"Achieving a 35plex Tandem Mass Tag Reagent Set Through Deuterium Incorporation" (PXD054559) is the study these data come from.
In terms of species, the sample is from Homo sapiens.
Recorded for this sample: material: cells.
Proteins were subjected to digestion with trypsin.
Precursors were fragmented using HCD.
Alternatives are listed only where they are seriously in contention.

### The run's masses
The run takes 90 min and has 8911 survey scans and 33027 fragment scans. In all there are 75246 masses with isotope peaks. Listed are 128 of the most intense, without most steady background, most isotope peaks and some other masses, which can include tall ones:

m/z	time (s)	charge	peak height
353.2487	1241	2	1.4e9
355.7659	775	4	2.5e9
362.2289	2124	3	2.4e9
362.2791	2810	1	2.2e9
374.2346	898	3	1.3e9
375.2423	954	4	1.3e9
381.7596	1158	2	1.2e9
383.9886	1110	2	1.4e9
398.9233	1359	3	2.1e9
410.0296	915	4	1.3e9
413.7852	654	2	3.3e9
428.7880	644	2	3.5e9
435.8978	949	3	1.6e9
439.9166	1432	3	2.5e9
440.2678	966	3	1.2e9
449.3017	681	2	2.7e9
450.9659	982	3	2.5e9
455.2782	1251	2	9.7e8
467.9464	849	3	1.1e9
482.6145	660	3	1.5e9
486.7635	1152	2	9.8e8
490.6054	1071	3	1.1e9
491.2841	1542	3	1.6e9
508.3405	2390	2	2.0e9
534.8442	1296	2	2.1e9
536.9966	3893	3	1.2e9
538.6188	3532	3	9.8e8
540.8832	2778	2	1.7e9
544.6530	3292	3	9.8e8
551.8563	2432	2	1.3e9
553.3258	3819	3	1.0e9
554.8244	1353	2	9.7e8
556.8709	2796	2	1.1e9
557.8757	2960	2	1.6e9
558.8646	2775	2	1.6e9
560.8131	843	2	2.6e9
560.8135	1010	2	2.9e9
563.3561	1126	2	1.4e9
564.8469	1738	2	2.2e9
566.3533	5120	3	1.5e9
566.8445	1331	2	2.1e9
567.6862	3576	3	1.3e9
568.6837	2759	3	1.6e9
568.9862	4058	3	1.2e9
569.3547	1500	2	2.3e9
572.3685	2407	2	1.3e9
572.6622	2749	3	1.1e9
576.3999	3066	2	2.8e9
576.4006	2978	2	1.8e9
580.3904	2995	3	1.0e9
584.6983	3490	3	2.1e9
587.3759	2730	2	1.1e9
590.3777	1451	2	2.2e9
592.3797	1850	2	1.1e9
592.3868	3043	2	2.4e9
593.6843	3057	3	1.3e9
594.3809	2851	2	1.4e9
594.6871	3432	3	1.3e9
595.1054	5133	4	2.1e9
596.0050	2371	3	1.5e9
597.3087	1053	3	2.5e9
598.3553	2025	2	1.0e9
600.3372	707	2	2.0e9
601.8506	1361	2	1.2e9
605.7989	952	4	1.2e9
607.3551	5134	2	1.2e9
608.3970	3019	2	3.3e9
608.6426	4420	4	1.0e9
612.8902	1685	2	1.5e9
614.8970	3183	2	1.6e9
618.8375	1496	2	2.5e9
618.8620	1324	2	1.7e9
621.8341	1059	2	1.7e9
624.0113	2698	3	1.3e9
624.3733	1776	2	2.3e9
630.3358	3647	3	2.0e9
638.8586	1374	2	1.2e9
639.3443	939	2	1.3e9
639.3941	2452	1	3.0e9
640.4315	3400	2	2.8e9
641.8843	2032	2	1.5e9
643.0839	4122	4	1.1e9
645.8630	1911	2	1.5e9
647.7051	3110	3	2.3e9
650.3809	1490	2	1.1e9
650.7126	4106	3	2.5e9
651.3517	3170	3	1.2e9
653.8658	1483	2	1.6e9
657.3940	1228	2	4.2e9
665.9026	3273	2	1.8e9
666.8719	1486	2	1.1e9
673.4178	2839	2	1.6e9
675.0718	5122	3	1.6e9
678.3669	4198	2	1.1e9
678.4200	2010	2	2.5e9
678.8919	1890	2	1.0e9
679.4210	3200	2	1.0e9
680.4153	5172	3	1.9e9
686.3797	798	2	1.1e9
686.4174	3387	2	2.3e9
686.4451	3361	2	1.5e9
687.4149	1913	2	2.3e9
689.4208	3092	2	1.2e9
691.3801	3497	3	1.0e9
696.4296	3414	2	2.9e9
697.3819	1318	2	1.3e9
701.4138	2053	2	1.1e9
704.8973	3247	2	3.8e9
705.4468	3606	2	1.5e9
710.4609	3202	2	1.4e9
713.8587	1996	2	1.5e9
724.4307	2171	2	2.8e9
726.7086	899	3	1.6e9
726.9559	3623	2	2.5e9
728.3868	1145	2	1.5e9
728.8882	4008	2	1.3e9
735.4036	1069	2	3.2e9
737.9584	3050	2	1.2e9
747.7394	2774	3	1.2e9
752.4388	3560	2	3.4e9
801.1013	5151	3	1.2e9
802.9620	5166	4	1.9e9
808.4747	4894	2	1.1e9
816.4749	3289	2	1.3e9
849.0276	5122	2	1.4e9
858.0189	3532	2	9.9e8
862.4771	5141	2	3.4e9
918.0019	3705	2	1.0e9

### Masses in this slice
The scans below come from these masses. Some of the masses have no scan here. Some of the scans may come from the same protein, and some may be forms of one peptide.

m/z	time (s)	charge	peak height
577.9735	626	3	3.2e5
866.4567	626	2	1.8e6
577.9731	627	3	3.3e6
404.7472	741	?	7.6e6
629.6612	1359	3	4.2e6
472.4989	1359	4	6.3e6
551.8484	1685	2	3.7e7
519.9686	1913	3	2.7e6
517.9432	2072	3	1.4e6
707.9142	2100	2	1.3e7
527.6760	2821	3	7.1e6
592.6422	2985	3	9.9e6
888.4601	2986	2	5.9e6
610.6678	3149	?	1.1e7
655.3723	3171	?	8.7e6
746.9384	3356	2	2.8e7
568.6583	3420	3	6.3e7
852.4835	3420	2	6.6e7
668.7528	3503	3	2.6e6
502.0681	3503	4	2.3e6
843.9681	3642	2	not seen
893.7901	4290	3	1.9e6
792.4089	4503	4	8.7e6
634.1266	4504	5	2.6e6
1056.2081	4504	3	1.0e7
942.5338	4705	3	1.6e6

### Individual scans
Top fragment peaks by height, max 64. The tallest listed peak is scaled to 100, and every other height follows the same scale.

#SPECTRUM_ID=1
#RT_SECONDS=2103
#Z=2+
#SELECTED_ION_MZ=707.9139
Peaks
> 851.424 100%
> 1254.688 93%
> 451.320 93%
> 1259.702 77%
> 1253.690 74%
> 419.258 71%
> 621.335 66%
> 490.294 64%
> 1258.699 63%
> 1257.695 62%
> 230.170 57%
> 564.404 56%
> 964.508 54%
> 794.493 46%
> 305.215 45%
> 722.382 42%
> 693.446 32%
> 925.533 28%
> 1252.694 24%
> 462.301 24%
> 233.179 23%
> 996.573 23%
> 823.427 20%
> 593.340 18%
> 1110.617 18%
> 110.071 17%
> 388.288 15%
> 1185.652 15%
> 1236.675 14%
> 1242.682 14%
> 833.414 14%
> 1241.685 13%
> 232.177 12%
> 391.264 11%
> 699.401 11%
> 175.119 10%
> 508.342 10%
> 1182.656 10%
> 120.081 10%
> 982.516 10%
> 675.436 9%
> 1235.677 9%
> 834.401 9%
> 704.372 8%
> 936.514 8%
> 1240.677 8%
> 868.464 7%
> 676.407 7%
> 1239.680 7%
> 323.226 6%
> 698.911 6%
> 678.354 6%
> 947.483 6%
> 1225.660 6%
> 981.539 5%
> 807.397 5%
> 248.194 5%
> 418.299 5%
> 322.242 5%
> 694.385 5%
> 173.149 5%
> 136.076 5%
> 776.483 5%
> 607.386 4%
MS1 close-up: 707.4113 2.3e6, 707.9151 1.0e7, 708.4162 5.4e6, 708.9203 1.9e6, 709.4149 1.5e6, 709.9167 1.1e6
Interpreted peaks: 305.22 (whole tag) | 391.26 (a1) | 419.26 (b1) | 451.32 (y1) | 462.30 (a2) | 490.29 (b2) | 564.40 (y2) | 593.34 (a3) | 621.34 (b3) | 675.44 (y3-H2O) | 693.45 (y3) | 694.39 (a4) | 698.91 (p-H2O^2+) | 699.40 (p-NH3^2+) | 704.37 (b4-H2O) | 722.38 (b4) | 776.48 (y4-H2O) | 794.49 (y4) | 823.43 (a5) | 833.41 (b5-H2O) | 834.40 (b5-NH3) | 851.42 (b5) | 925.53 (y5) | 936.51 (a6) | 947.48 (b6-NH3) | 964.51 (b6) | 996.57 (y6)
Suggested sequence: [TMTpro]-NAMTELK[TMTpro] [0.99]
Source protein: Ceramide transfer protein (CERT1, Q9Y5P4)

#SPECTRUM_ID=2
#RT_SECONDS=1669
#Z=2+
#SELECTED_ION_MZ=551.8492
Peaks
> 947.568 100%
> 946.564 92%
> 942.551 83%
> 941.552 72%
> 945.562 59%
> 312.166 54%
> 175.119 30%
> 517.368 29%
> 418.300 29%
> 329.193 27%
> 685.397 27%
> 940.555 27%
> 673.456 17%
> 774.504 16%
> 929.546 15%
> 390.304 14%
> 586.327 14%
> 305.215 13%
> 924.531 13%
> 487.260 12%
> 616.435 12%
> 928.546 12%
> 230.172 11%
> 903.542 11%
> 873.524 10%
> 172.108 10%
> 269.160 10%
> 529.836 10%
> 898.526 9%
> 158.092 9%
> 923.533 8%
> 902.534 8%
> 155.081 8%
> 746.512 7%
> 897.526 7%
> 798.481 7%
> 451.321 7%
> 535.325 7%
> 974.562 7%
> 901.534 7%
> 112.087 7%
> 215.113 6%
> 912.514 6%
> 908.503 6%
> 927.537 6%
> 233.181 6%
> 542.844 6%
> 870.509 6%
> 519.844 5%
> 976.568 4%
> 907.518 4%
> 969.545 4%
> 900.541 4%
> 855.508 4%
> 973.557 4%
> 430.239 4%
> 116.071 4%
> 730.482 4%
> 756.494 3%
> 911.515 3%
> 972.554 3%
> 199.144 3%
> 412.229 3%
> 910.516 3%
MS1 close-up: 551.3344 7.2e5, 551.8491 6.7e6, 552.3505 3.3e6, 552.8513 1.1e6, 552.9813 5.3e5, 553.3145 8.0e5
Interpreted peaks: 112.09 (R-NH3 immonium) | 158.09 (y1-NH3) | 175.12 (y1) | 215.11 (y2-NH3) | 305.22 (whole tag) | 312.17 (y3-NH3) | 329.19 (y3) | 390.30 (a1) | 412.23 (y4-H2O) | 418.30 (b1) | 430.24 (y4) | 487.26 (y5) | 517.37 (b2) | 542.84 (p-H2O^2+) | 586.33 (y6) | 616.44 (b3) | 673.46 (b4) | 685.40 (y7) | 746.51 (a5) | 756.49 (b5-H2O) | 774.50 (b5)
Suggested sequence: [TMTpro]-IVVGTPGR [0.99]
Source protein: Spliceosome RNA helicase DDX39B (DDX39B, Q13838) (or a close relative)

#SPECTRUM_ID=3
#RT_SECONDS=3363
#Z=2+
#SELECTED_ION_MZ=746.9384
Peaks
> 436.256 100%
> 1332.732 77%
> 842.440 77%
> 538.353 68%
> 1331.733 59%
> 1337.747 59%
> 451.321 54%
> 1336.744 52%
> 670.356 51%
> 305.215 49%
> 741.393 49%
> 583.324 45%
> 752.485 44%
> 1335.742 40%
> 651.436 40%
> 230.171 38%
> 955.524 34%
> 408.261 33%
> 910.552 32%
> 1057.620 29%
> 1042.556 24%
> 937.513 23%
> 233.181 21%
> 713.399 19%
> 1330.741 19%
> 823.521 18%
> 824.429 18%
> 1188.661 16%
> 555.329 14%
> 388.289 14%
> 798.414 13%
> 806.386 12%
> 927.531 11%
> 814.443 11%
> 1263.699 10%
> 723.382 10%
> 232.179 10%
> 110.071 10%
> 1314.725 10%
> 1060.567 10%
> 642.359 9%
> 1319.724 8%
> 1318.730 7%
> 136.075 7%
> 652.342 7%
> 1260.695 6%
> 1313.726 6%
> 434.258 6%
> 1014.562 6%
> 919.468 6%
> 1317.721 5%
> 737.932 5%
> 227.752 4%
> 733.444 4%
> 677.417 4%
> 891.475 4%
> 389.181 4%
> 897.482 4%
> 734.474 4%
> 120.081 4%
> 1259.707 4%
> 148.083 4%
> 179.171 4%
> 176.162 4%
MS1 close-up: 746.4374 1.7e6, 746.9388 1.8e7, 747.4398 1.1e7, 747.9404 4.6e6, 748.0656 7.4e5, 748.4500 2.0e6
Interpreted peaks: 120.08 (F immonium) | 305.22 (whole tag) | 408.26 (a1) | 436.26 (b1) | 451.32 (y1) | 538.35 (y2) | 555.33 (a2) | 583.32 (b2) | 642.36 (a3) | 651.44 (y3) | 652.34 (b3-H2O) | 670.36 (b3) | 713.40 (a4) | 723.38 (b4-H2O) | 734.47 (y4-H2O) | 737.93 (p-H2O^2+) | 741.39 (b4) | 752.49 (y4) | 814.44 (a5) | 823.52 (y5) | 824.43 (b5-H2O) | 842.44 (b5) | 910.55 (y6) | 927.53 (a6) | 937.51 (b6-H2O) | 955.52 (b6) | 1014.56 (a7) | 1042.56 (b7) | 1057.62 (y7)
Suggested sequence: [TMTpro]-MFSATLSK[TMTpro] [0.99]
Source protein: Spliceosome RNA helicase DDX39B (DDX39B, Q13838) (or a close relative)

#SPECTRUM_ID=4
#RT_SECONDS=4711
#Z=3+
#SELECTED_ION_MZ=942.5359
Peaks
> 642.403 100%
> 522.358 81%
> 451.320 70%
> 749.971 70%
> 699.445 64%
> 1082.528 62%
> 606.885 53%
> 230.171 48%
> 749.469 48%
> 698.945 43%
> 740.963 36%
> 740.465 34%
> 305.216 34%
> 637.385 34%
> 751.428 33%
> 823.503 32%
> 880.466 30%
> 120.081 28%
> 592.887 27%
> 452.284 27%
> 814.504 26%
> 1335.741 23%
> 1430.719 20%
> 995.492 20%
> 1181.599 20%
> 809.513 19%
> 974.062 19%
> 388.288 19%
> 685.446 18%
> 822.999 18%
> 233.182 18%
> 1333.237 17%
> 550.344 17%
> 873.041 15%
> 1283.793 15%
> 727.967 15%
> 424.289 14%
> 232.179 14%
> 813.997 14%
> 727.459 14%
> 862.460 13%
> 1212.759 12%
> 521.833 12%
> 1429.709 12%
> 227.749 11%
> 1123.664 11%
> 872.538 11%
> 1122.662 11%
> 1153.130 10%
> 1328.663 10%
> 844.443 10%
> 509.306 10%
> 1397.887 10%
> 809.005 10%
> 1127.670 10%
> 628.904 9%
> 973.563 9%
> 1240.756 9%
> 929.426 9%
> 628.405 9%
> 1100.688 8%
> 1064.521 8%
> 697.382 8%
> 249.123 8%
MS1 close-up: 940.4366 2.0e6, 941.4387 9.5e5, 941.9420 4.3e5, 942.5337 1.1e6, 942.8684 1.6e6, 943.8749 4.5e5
Interpreted peaks: 120.08 (F immonium) | 249.12 (int(TF)) | 305.22 (whole tag) | 424.29 (a1) | 451.32 (y1) | 452.28 (b1) | 509.31 (b2) | 521.83 (b4^2+) | 522.36 (y2) | 550.34 (b5^2+) | 606.89 (b6^2+) | 637.39 (y3) | 642.40 (b7^2+) | 698.95 (b8^2+) | 699.45 (b8^2+ iso1) | 740.47 (b9-H2O^2+) | 740.96 (b9-NH3^2+) | 749.47 (b9^2+) | 749.97 (b9^2+ iso1) | 751.43 (y4) | 814.00 (b10-H2O^2+) | 814.50 (b10-H2O^2+ iso1) | 823.00 (b10^2+) | 823.50 (b10^2+ iso1) | 862.46 (y5-H2O) | 872.54 (b11^2+) | 873.04 (b11^2+ iso1) | 880.47 (y5) | 973.56 (b13^2+) | 974.06 (b13^2+ iso1) | 995.49 (y6) | 1064.52 (y7-H2O) | 1082.53 (y7) | 1181.60 (y8) | 1212.76 (b6) | 1283.79 (b7) | 1328.66 (y9) | 1429.71 (y10)
Suggested sequence: [TMTpro]-FGTK[TMTpro]GLAITFVSDENDAK[TMTpro] [0.99]
Source protein: Spliceosome RNA helicase DDX39B (DDX39B, Q13838) (or a close relative)

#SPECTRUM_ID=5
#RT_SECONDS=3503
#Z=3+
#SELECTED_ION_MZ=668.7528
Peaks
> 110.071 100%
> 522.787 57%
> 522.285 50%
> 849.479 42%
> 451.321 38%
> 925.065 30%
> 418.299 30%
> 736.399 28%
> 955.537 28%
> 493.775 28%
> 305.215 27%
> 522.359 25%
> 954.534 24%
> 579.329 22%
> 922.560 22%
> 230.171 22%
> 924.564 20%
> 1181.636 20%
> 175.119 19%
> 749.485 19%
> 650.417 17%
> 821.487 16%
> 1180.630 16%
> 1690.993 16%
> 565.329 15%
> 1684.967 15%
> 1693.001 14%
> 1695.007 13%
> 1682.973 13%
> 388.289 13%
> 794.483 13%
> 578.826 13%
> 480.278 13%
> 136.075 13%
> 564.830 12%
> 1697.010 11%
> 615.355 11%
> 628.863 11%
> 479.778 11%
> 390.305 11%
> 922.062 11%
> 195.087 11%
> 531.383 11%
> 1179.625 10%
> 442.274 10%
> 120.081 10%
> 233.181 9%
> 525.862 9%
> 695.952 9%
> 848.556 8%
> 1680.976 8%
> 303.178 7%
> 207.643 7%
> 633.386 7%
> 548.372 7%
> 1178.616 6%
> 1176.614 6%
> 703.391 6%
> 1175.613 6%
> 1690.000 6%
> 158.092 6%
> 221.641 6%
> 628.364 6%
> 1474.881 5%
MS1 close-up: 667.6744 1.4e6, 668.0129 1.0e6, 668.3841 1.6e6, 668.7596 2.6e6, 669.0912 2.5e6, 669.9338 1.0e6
Interpreted peaks: 158.09 (y1-NH3) | 175.12 (y1) | 305.22 (whole tag) | 390.31 (a1) | 418.30 (b1) | 525.86 (b4^2+) | 531.38 (b2) | 615.36 (y6) | 954.53 (y9) | 955.54 (y9 iso1)
Suggested sequence: [TMTpro]-ILSK[TMTpro]PIEVQVGGR [0.90]
Source protein: Probable ATP-dependent RNA helicase DDX46 (DDX46, Q7L014)

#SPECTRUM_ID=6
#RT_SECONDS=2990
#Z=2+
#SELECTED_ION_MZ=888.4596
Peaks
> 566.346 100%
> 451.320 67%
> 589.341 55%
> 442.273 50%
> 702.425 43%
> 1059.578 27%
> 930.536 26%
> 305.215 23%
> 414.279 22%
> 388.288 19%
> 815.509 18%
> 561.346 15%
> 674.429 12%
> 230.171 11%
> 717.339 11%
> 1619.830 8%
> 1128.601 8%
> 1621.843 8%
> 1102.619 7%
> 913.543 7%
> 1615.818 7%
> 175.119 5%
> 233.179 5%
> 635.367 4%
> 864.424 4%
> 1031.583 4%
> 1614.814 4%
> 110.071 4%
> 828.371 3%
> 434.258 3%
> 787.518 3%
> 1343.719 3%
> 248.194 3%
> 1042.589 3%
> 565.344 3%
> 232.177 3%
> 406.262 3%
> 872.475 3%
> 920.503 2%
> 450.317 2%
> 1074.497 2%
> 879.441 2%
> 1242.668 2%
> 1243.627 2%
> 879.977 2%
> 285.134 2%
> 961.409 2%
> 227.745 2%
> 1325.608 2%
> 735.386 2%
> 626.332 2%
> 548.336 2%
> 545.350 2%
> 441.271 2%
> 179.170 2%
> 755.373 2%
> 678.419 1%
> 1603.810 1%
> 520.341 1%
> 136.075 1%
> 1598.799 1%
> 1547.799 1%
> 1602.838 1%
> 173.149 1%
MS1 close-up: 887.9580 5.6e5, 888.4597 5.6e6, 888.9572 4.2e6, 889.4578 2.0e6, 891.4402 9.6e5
Interpreted peaks: 110.07 (H immonium) | 305.22 (whole tag) | 414.28 (a1) | 442.27 (b1) | 451.32 (y1) | 548.34 (y2-H2O) | 561.35 (a2) | 566.35 (y2) | 589.34 (b2) | 674.43 (a3) | 702.43 (b3) | 717.34 (y3) | 787.52 (a4) | 815.51 (b4) | 828.37 (y4-H2O) | 930.54 (b5) | 961.41 (y5) | 1031.58 (a6) | 1059.58 (b6) | 1074.50 (y6) | 1325.61 (b8)
Suggested sequence: [TMTpro]-HFILDEC[Trioxidation]DK[TMTpro] [0.90]
Source protein: Spliceosome RNA helicase DDX39B (DDX39B, Q13838)

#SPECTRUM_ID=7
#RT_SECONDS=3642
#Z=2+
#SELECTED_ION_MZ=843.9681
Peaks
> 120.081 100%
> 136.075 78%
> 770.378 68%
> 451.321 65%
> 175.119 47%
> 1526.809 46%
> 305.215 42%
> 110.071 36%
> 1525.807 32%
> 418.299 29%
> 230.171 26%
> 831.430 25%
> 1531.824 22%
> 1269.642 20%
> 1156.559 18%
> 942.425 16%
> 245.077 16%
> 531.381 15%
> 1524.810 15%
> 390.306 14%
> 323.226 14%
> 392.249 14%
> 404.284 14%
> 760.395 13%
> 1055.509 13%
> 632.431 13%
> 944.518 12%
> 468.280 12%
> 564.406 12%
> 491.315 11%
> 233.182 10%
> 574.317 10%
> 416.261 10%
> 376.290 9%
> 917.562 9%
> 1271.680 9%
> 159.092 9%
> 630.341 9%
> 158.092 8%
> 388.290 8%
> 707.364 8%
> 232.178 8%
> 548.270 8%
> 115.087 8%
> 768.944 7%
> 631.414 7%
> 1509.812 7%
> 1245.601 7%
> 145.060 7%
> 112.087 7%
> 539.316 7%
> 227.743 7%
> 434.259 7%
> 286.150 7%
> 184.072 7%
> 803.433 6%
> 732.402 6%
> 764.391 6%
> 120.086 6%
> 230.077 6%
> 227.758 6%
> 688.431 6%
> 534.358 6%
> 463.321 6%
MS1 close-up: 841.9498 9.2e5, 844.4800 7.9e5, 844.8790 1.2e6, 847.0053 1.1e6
Interpreted peaks: 112.09 (R-NH3 immonium) | 158.09 (y1-NH3) | 175.12 (y1) | 286.15 (y2-NH3) | 305.22 (whole tag) | 390.31 (a1) | 416.26 (y3) | 418.30 (b1) | 531.38 (b2) | 632.43 (b3) | 770.38 (y7) | 917.56 (b6) | 942.43 (y9) | 1055.51 (y10) | 1156.56 (y11) | 1269.64 (y12) | 1271.68 (b10)
Suggested sequence: [TMTpro]-LLTIGDAN[Ammonia-loss]GEIQR [0.70]
Source protein: Histone-arginine methyltransferase CARM1 (CARM1, Q86X55), if the peptide is right

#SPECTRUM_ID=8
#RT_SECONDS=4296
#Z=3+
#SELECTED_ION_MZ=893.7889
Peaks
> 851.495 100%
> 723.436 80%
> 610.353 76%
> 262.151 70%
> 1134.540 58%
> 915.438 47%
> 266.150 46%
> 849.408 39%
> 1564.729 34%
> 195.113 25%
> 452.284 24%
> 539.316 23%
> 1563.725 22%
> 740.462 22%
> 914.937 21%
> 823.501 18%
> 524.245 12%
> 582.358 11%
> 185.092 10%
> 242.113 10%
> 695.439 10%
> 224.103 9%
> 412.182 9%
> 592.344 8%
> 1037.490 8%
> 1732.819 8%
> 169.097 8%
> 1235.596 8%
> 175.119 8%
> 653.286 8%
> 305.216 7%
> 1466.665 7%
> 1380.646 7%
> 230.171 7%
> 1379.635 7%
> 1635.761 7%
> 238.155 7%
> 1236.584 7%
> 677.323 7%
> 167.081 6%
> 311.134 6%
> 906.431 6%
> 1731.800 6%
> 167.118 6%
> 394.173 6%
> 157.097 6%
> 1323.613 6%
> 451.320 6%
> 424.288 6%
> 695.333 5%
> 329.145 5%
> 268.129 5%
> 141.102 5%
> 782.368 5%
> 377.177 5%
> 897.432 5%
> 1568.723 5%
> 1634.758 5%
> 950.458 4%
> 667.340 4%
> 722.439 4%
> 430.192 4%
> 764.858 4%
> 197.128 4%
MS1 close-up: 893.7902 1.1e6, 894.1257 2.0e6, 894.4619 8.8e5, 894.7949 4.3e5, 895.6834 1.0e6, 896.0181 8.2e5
Interpreted peaks: 141.10 (int(PA-CO)) | 157.10 (int(PS-CO)) | 167.08 (int(PS-H2O)) | 167.12 (int(PP-CO)) | 169.10 (int(PA)) | 175.12 (y1) | 185.09 (int(PS)) | 195.11 (int(PP)) | 197.13 (int(PV)) | 224.10 (int(PSG-H2O)) | 242.11 (int(PSG)) | 262.15 (y2) | 266.15 (int(PPA)) | 305.22 (whole tag) | 329.15 (int(PSGS)) | 377.18 (y3) | 424.29 (a1) | 430.19 (int(PSGST)) | 452.28 (b1) | 524.25 (y4) | 539.32 (b2) | 582.36 (a3) | 592.34 (b3-H2O) | 610.35 (b3) | 653.29 (y5) | 695.44 (a4) | 723.44 (b4) | 782.37 (y15^2+) | 823.50 (a5) | 849.41 (y7) | 851.50 (b5) | 906.43 (y18-NH3^2+) | 914.94 (y18^2+) | 950.46 (y8) | 1037.49 (y9) | 1134.54 (y10) | 1235.60 (y11) | 1379.64 (y13) | 1380.65 (y13 iso1) | 1466.67 (y14) | 1563.73 (y15) | 1564.73 (y15 iso1) | 1634.76 (y16) | 1635.76 (y16 iso1) | 1731.80 (y17)
Suggested sequence: [TMTpro]-FSALQPPAPSGSTPSTPVEFDSR [0.99]
Source protein: Eukaryotic translation initiation factor 4 gamma 3 (EIF4G3, O43432)

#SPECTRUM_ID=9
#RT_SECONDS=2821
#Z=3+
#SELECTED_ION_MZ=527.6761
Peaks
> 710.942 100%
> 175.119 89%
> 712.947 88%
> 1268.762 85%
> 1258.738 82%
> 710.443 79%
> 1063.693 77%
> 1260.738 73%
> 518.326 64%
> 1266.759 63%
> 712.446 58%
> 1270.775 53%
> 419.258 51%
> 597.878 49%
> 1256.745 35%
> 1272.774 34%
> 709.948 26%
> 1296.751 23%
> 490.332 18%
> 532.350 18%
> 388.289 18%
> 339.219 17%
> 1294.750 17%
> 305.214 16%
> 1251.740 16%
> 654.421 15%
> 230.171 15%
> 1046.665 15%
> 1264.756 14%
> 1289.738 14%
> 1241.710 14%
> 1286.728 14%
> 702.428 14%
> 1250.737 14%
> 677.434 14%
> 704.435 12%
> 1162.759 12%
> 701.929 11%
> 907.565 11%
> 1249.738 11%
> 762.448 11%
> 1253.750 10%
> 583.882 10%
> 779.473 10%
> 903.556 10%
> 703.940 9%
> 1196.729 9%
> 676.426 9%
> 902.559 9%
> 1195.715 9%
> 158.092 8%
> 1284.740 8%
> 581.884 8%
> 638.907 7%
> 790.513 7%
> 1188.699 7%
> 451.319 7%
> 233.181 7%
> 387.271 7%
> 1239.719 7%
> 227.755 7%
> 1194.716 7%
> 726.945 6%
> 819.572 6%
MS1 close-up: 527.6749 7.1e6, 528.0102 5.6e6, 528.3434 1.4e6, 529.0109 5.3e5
Interpreted peaks: 158.09 (y1-NH3) | 175.12 (y1) | 305.21 (whole tag) | 387.27 (y3) | 419.26 (b1) | 490.33 (a2) | 518.33 (b2) | 532.35 (y6^2+) | 581.88 (y7^2+) | 597.88 (b5^2+) | 654.42 (b6^2+) | 677.43 (int(PFK[TMTpro])) | 762.45 (b4) | 790.51 (int(PFK[TMTpro]I)) | 819.57 (y4) | 1046.67 (y6-NH3) | 1063.69 (y6) | 1162.76 (y7)
Suggested sequence: [TMTpro]-NVPFK[TMTpro]IVR [0.99]
Source protein: Stress-70 protein, mitochondrial (HSPA9, P38646)

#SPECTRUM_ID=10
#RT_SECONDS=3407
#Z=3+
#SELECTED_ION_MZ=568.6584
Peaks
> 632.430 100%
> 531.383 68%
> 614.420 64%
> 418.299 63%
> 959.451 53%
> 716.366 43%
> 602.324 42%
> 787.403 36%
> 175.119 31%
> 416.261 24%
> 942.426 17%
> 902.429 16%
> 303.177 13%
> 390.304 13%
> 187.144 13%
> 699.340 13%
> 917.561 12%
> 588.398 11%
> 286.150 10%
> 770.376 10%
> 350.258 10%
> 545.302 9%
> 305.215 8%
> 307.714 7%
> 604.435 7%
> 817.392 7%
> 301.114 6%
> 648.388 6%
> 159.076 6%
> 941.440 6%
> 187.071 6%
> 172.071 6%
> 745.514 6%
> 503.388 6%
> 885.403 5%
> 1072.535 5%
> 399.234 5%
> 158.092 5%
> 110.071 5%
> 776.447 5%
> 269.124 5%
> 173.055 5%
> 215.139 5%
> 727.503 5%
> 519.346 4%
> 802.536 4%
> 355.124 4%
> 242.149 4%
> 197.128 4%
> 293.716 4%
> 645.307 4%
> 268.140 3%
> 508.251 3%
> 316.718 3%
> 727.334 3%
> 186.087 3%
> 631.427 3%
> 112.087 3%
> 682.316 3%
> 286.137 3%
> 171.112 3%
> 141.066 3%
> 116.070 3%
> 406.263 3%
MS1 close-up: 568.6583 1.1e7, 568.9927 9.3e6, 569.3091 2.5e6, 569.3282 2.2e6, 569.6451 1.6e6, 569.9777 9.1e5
Interpreted peaks: 112.09 (R-NH3 immonium) | 158.09 (y1-NH3) | 159.08 (int(DA-CO)) | 171.11 (int(IG)) | 172.07 (int(NG)) | 173.06 (int(GD)) | 175.12 (y1) | 186.09 (int(AN)) | 187.07 (int(DA)) | 187.14 (int(LT-CO)) | 197.13 (int(LT-H2O)) | 215.14 (int(LT)) | 242.15 (int(IQ)) | 286.14 (int(IGD)) | 286.15 (y2-NH3) | 301.11 (int(DAN)) | 303.18 (y2) | 305.22 (whole tag) | 390.30 (a1) | 399.23 (y3-NH3) | 416.26 (y3) | 418.30 (b1) | 503.39 (a2) | 531.38 (b2) | 545.30 (y4) | 602.32 (y5) | 604.44 (a3) | 614.42 (b3-H2O) | 632.43 (b3) | 699.34 (y6-NH3) | 716.37 (y6) | 727.50 (b4-H2O) | 745.51 (b4) | 770.38 (y7-NH3) | 787.40 (y7) | 802.54 (b5) | 885.40 (y8-NH3) | 902.43 (y8) | 917.56 (b6) | 941.44 (y9-H2O) | 942.43 (y9-NH3) | 959.45 (y9) | 1072.54 (y10)
Suggested sequence: [TMTpro]-LLTIGDANGEIQR [0.99]
Source protein: Histone-arginine methyltransferase CARM1 (CARM1, Q86X55)

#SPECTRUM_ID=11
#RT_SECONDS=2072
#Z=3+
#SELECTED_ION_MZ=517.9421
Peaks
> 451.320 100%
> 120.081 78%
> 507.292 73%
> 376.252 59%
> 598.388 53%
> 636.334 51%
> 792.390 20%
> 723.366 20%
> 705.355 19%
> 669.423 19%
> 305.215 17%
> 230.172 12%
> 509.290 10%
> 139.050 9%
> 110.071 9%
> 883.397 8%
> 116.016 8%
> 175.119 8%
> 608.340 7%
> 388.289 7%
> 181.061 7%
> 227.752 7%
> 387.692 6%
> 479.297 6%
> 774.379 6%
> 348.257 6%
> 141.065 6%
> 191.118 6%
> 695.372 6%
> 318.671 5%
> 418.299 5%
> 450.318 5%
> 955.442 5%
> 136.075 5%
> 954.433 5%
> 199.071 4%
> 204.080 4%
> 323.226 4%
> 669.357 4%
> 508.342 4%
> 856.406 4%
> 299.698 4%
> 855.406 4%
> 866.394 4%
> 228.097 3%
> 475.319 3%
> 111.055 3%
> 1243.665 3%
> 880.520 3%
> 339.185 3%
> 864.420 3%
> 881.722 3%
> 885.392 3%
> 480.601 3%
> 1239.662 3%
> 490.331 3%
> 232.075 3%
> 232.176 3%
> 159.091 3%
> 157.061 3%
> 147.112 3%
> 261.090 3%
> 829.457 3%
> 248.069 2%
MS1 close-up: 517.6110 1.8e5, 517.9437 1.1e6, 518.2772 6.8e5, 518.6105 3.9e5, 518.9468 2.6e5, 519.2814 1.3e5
Interpreted peaks: 120.08 (F immonium) | 204.08 (int(C[Carbamidomethyl]A-CO)) | 232.08 (int(C[Carbamidomethyl]A)) | 248.07 (int(SC[Carbamidomethyl])) | 261.09 (int(ME)) | 299.70 (y2^2+) | 305.22 (whole tag) | 348.26 (a1) | 376.25 (b1) | 451.32 (y1) | 479.30 (a2) | 507.29 (b2) | 598.39 (y2) | 608.34 (a3) | 636.33 (b3) | 669.42 (y3) | 695.37 (a4) | 705.36 (b4-H2O) | 723.37 (b4) | 829.46 (y4) | 855.41 (a5) | 856.41 (a5 iso1) | 883.40 (b5) | 954.43 (b6) | 955.44 (b6 iso1)
Suggested sequence: [TMTpro]-AMESC[Carbamidomethyl]AFK[TMTpro] [0.99]
Source protein: Mitochondrial import inner membrane translocase subunit Tim22 (TIMM22, Q9Y584)

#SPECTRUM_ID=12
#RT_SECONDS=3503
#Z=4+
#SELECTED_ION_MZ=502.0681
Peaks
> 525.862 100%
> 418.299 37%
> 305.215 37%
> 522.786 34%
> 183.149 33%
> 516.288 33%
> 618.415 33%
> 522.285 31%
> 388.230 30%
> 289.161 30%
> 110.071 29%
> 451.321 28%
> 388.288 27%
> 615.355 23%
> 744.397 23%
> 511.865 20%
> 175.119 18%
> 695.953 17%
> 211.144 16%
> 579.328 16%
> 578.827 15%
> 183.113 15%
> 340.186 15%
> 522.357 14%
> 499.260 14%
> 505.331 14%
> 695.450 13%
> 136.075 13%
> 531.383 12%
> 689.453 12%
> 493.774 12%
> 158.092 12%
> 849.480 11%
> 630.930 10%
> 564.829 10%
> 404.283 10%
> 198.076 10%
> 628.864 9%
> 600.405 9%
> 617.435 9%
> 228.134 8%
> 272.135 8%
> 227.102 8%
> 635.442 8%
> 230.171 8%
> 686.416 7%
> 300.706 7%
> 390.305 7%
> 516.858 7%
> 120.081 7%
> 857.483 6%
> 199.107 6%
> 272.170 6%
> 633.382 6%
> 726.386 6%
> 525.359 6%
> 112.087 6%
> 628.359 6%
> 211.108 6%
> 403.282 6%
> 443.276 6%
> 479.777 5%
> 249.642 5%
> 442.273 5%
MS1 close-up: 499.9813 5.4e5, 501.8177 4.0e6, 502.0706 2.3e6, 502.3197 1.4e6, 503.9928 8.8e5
Interpreted peaks: 112.09 (R-NH3 immonium) | 158.09 (y1-NH3) | 175.12 (y1) | 183.15 (int(PI-CO)) | 211.14 (int(PI)) | 228.13 (int(VQ)) | 272.14 (y3-NH3) | 289.16 (y3) | 305.22 (whole tag) | 340.19 (int(PIE)) | 388.23 (y4) | 390.31 (a1) | 418.30 (b1) | 499.26 (y5-NH3) | 516.29 (y5) | 516.86 (b4-H2O^2+) | 525.86 (b4^2+) | 531.38 (b2) | 600.41 (b3-H2O) | 615.36 (y6) | 618.42 (b3) | 630.93 (b6^2+) | 695.45 (b7^2+) | 695.95 (b7^2+ iso1) | 726.39 (y7-H2O) | 744.40 (y7) | 857.48 (y8)
Suggested sequence: [TMTpro]-ILSK[TMTpro]PIEVQVGGR as its M+1 isotope [0.99]
Source protein: Probable ATP-dependent RNA helicase DDX46 (DDX46, Q7L014)

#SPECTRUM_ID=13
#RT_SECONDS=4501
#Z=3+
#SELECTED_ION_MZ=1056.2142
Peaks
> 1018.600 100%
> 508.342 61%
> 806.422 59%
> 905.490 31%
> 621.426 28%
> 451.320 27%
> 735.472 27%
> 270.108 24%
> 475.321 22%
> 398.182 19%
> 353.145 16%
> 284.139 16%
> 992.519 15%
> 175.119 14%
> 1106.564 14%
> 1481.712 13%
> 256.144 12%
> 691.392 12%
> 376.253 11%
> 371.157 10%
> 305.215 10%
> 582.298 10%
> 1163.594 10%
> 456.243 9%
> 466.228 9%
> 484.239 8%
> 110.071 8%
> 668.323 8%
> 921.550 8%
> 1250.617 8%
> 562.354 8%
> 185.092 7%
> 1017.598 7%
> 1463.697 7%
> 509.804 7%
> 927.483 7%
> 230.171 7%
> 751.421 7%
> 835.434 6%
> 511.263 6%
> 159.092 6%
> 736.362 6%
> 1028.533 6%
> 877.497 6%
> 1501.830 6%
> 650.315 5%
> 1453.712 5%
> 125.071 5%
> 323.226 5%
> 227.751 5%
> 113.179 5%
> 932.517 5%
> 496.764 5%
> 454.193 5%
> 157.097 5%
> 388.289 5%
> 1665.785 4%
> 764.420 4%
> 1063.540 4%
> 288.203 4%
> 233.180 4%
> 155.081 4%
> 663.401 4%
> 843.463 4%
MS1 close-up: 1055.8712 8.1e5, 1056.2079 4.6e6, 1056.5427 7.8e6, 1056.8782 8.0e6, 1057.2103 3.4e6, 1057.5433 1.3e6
Interpreted peaks: 155.08 (int(PG)) | 157.10 (int(SP-CO)) | 159.09 (W immonium) | 185.09 (int(SP)) | 256.14 (int(PW-CO)) | 270.11 (int(PGD)) | 284.14 (int(PW)) | 305.22 (whole tag) | 371.16 (int(PGDT)) | 376.25 (b1) | 398.18 (int(PWN)) | 451.32 (y1) | 454.19 (int(PSPGD)) | 475.32 (b2) | 484.24 (int(PGDTL)) | 508.34 (y2) | 509.80 (y6^2+) | 511.26 (int(LPWN)) | 562.35 (b3) | 621.43 (y3) | 663.40 (a4) | 691.39 (b4) | 735.47 (y4) | 751.42 (y11^2+) | 806.42 (b5) | 843.46 (y13^2+) | 877.50 (a6) | 905.49 (b6) | 921.55 (y5) | 992.52 (b7) | 1018.60 (y6) | 1106.56 (b8) | 1163.59 (b9) | 1250.62 (b10) | 1453.71 (a13) | 1463.70 (b13-H2O) | 1481.71 (b13) | 1501.83 (y11) | 1665.79 (b15)
Suggested sequence: [TMTpro]-AVSEDVSNGSSGSPSPGDTLPWNLGK[TMTpro] [0.99]
Source protein: Isoform 2 of Plectin (PLEC, Q15149-2) (or a close relative)

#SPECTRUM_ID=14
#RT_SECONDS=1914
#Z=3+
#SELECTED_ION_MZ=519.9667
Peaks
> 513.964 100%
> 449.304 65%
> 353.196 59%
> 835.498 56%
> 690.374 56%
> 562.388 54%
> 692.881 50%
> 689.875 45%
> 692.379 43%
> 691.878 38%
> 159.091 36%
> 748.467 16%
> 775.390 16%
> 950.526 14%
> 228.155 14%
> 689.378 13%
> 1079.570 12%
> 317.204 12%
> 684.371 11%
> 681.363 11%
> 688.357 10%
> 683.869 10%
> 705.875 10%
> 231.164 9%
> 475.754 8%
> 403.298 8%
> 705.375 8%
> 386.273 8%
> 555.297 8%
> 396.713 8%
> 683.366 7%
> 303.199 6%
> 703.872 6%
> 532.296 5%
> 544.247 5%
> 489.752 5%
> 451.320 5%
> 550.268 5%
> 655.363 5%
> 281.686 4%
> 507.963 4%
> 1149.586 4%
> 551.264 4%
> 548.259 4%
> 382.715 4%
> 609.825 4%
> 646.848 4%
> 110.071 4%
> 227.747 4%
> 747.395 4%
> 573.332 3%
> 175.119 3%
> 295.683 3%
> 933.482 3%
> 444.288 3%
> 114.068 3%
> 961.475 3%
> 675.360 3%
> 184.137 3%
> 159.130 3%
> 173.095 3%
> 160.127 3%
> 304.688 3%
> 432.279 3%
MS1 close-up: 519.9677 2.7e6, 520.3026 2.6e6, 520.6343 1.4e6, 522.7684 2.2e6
Interpreted peaks: 159.09 (W immonium) | 231.16 (b1^2+) | 295.68 (b2^2+) | 353.20 (b3^2+) | 396.71 (b4^2+) | 451.32 (y1) | 475.75 (y5-NH3^2+) | 489.75 (b5^2+) | 573.33 (b2-NH3) | 688.36 (b3-NH3) | 775.39 (b4-NH3) | 961.48 (b5-NH3)
Suggested sequence: [TMTpro]-REDSWQK[TMTpro] as its M+1 isotope [0.90]
Source protein: Ceramide transfer protein (CERT1, Q9Y5P4)

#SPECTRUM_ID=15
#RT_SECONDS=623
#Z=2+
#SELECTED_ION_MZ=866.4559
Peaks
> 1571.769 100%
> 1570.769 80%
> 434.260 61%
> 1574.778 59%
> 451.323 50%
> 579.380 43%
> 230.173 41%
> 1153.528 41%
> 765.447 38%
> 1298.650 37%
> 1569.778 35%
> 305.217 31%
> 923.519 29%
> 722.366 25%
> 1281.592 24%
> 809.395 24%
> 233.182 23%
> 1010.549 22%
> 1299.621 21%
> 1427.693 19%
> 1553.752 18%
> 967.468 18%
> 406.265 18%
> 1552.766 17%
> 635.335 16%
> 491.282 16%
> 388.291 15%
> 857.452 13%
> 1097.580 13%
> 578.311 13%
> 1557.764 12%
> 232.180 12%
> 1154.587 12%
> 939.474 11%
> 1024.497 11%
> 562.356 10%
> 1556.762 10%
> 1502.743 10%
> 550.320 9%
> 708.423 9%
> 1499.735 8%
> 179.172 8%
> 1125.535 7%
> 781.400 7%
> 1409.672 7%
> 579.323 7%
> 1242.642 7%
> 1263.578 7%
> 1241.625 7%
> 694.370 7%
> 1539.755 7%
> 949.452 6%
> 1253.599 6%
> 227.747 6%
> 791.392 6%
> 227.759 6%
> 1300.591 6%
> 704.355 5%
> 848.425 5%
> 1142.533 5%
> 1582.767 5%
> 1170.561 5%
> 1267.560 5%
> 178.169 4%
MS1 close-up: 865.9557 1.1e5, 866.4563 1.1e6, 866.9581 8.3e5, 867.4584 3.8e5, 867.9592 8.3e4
Interpreted peaks: 305.22 (whole tag) | 406.27 (a1) | 434.26 (b1) | 451.32 (y1) | 491.28 (b2) | 550.32 (a3) | 562.36 (y2-NH3) | 578.31 (b3) | 579.38 (y2) | 635.34 (b4) | 694.37 (a5) | 704.36 (b5-H2O) | 708.42 (y3) | 722.37 (b5) | 765.45 (y4) | 781.40 (a6) | 791.39 (b6-H2O) | 809.40 (b6) | 857.45 (p-H2O^2+) | 923.52 (y6) | 939.47 (a8) | 949.45 (b8-H2O) | 967.47 (b8) | 1010.55 (y7) | 1024.50 (b9) | 1097.58 (y8) | 1125.54 (a10) | 1153.53 (b10) | 1154.59 (y9) | 1241.63 (y10) | 1253.60 (a11) | 1263.58 (b11-H2O) | 1281.59 (b11) | 1298.65 (y11)
Suggested sequence: [TMTpro]-EGSGSSGTGEQK[TMTpro] [0.99]
Source protein: Stress-70 protein, mitochondrial (HSPA9, P38646)

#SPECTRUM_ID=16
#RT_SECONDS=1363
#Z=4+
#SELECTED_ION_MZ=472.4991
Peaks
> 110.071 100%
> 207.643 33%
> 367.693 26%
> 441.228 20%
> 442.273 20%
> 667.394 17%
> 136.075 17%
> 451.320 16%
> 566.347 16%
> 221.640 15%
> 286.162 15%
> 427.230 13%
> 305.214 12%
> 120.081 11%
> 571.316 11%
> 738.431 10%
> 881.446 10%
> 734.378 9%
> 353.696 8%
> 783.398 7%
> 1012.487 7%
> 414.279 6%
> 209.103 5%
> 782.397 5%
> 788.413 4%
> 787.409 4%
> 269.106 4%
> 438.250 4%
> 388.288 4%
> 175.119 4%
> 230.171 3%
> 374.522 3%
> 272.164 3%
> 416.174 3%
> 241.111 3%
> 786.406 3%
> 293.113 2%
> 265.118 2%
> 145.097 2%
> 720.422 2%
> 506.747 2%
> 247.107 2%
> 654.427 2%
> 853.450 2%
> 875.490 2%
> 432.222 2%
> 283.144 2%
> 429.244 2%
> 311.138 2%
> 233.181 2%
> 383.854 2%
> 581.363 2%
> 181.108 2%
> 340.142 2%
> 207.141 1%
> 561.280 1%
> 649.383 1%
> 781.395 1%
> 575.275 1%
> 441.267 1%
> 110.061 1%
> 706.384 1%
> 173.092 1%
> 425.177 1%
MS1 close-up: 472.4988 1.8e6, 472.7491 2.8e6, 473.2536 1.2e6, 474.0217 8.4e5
Interpreted peaks: 110.07 (H immonium) | 120.08 (F immonium) | 136.08 (Y immonium) | 145.10 (int(AT-CO)) | 173.09 (int(AT)) | 181.11 (int(HA-CO)) | 209.10 (int(HA)) | 221.64 (b1^2+) | 241.11 (int(MH-CO)) | 265.12 (int(EY-CO)) | 269.11 (int(MH)) | 283.14 (int(YF-CO)) | 286.16 (b2^2+) | 293.11 (int(EY)) | 305.21 (whole tag) | 311.14 (int(YF)) | 340.14 (int(MHA)) | 367.69 (b3^2+) | 383.85 (b6^3+) | 414.28 (a1) | 416.17 (int(FMH)) | 425.18 (int(HATD)) | 429.24 (y5-H2O^2+) | 432.22 (b4-H2O^2+) | 438.25 (y5^2+) | 441.23 (b4^2+) | 442.27 (b1) | 451.32 (y1) | 506.75 (b5^2+) | 566.35 (y2) | 571.32 (b2) | 575.28 (b6^2+) | 649.38 (y3-H2O) | 667.39 (y3) | 706.38 (a3) | 720.42 (y4-H2O) | 734.38 (b3) | 738.43 (y4) | 853.45 (a4) | 875.49 (y5) | 881.45 (b4) | 1012.49 (b5)
Suggested sequence: [TMTpro]-HEYFMHATDK[TMTpro] [0.99]
Source protein: Dystroglycan 1 (DAG1, Q14118)

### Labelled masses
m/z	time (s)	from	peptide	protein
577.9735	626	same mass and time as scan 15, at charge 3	[TMTpro]-EGSGSSGTGEQK[TMTpro]	HSPA9
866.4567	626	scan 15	[TMTpro]-EGSGSSGTGEQK[TMTpro]	HSPA9
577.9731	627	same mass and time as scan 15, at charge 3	[TMTpro]-EGSGSSGTGEQK[TMTpro]	HSPA9
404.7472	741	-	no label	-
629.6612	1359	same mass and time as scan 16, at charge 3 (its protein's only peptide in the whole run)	[TMTpro]-HEYFMHATDK[TMTpro]	DAG1 (rests on one peptide)
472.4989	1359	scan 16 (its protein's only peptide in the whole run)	[TMTpro]-HEYFMHATDK[TMTpro]	DAG1 (rests on one peptide)
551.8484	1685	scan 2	[TMTpro]-IVVGTPGR	DDX39B (or a close relative)
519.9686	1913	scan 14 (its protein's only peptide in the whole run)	[TMTpro]-REDSWQK[TMTpro] as its M+1 isotope	CERT1 (rests on one peptide)
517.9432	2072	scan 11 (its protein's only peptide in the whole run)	[TMTpro]-AMESC[Carbamidomethyl]AFK[TMTpro]	TIMM22 (rests on one peptide)
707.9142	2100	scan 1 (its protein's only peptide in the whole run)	[TMTpro]-NAMTELK[TMTpro]	CERT1 (rests on one peptide)
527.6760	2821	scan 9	[TMTpro]-NVPFK[TMTpro]IVR	HSPA9
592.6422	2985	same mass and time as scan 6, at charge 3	[TMTpro]-HFILDEC[Trioxidation]DK[TMTpro]	DDX39B
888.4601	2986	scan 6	[TMTpro]-HFILDEC[Trioxidation]DK[TMTpro]	DDX39B
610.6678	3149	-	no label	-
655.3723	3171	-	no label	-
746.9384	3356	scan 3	[TMTpro]-MFSATLSK[TMTpro]	DDX39B (or a close relative)
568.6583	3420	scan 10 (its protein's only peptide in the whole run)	[TMTpro]-LLTIGDANGEIQR	CARM1 (rests on one peptide)
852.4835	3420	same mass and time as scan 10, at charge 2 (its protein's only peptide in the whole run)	[TMTpro]-LLTIGDANGEIQR	CARM1 (rests on one peptide)
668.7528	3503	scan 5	[TMTpro]-ILSK[TMTpro]PIEVQVGGR	DDX46
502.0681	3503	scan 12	[TMTpro]-ILSK[TMTpro]PIEVQVGGR as its M+1 isotope	DDX46
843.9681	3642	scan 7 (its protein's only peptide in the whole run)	[TMTpro]-LLTIGDAN[Ammonia-loss]GEIQR (uncertain)	CARM1, if the peptide is right (rests on one peptide)
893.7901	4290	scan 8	[TMTpro]-FSALQPPAPSGSTPSTPVEFDSR	EIF4G3
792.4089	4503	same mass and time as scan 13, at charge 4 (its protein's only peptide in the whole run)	[TMTpro]-AVSEDVSNGSSGSPSPGDTLPWNLGK[TMTpro]	PLEC (or a close relative) (rests on one peptide)
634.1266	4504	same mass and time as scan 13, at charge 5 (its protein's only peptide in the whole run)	[TMTpro]-AVSEDVSNGSSGSPSPGDTLPWNLGK[TMTpro]	PLEC (or a close relative) (rests on one peptide)
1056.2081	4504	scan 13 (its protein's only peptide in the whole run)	[TMTpro]-AVSEDVSNGSSGSPSPGDTLPWNLGK[TMTpro]	PLEC (or a close relative) (rests on one peptide)
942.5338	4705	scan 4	[TMTpro]-FGTK[TMTpro]GLAITFVSDENDAK[TMTpro]	DDX39B (or a close relative)

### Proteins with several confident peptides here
- Scans 1 and 14: 2 peptides of Ceramide transfer protein (CERT1, Q9Y5P4). These scans cover residues 269-275 and 293-299 of its 624 residues.
- Scans 2, 3, 4 and 6: 4 peptides of Spliceosome RNA helicase DDX39B (DDX39B, Q13838). These scans cover residues 168-175, 192-200, 226-233 and 381-398 of its 428 residues. 3 of the peptides could also come from a close relative.
- Scans 9 and 15: 2 peptides of Stress-70 protein, mitochondrial (HSPA9, P38646). These scans cover residues 139-146 and 660-671 of its 679 residues.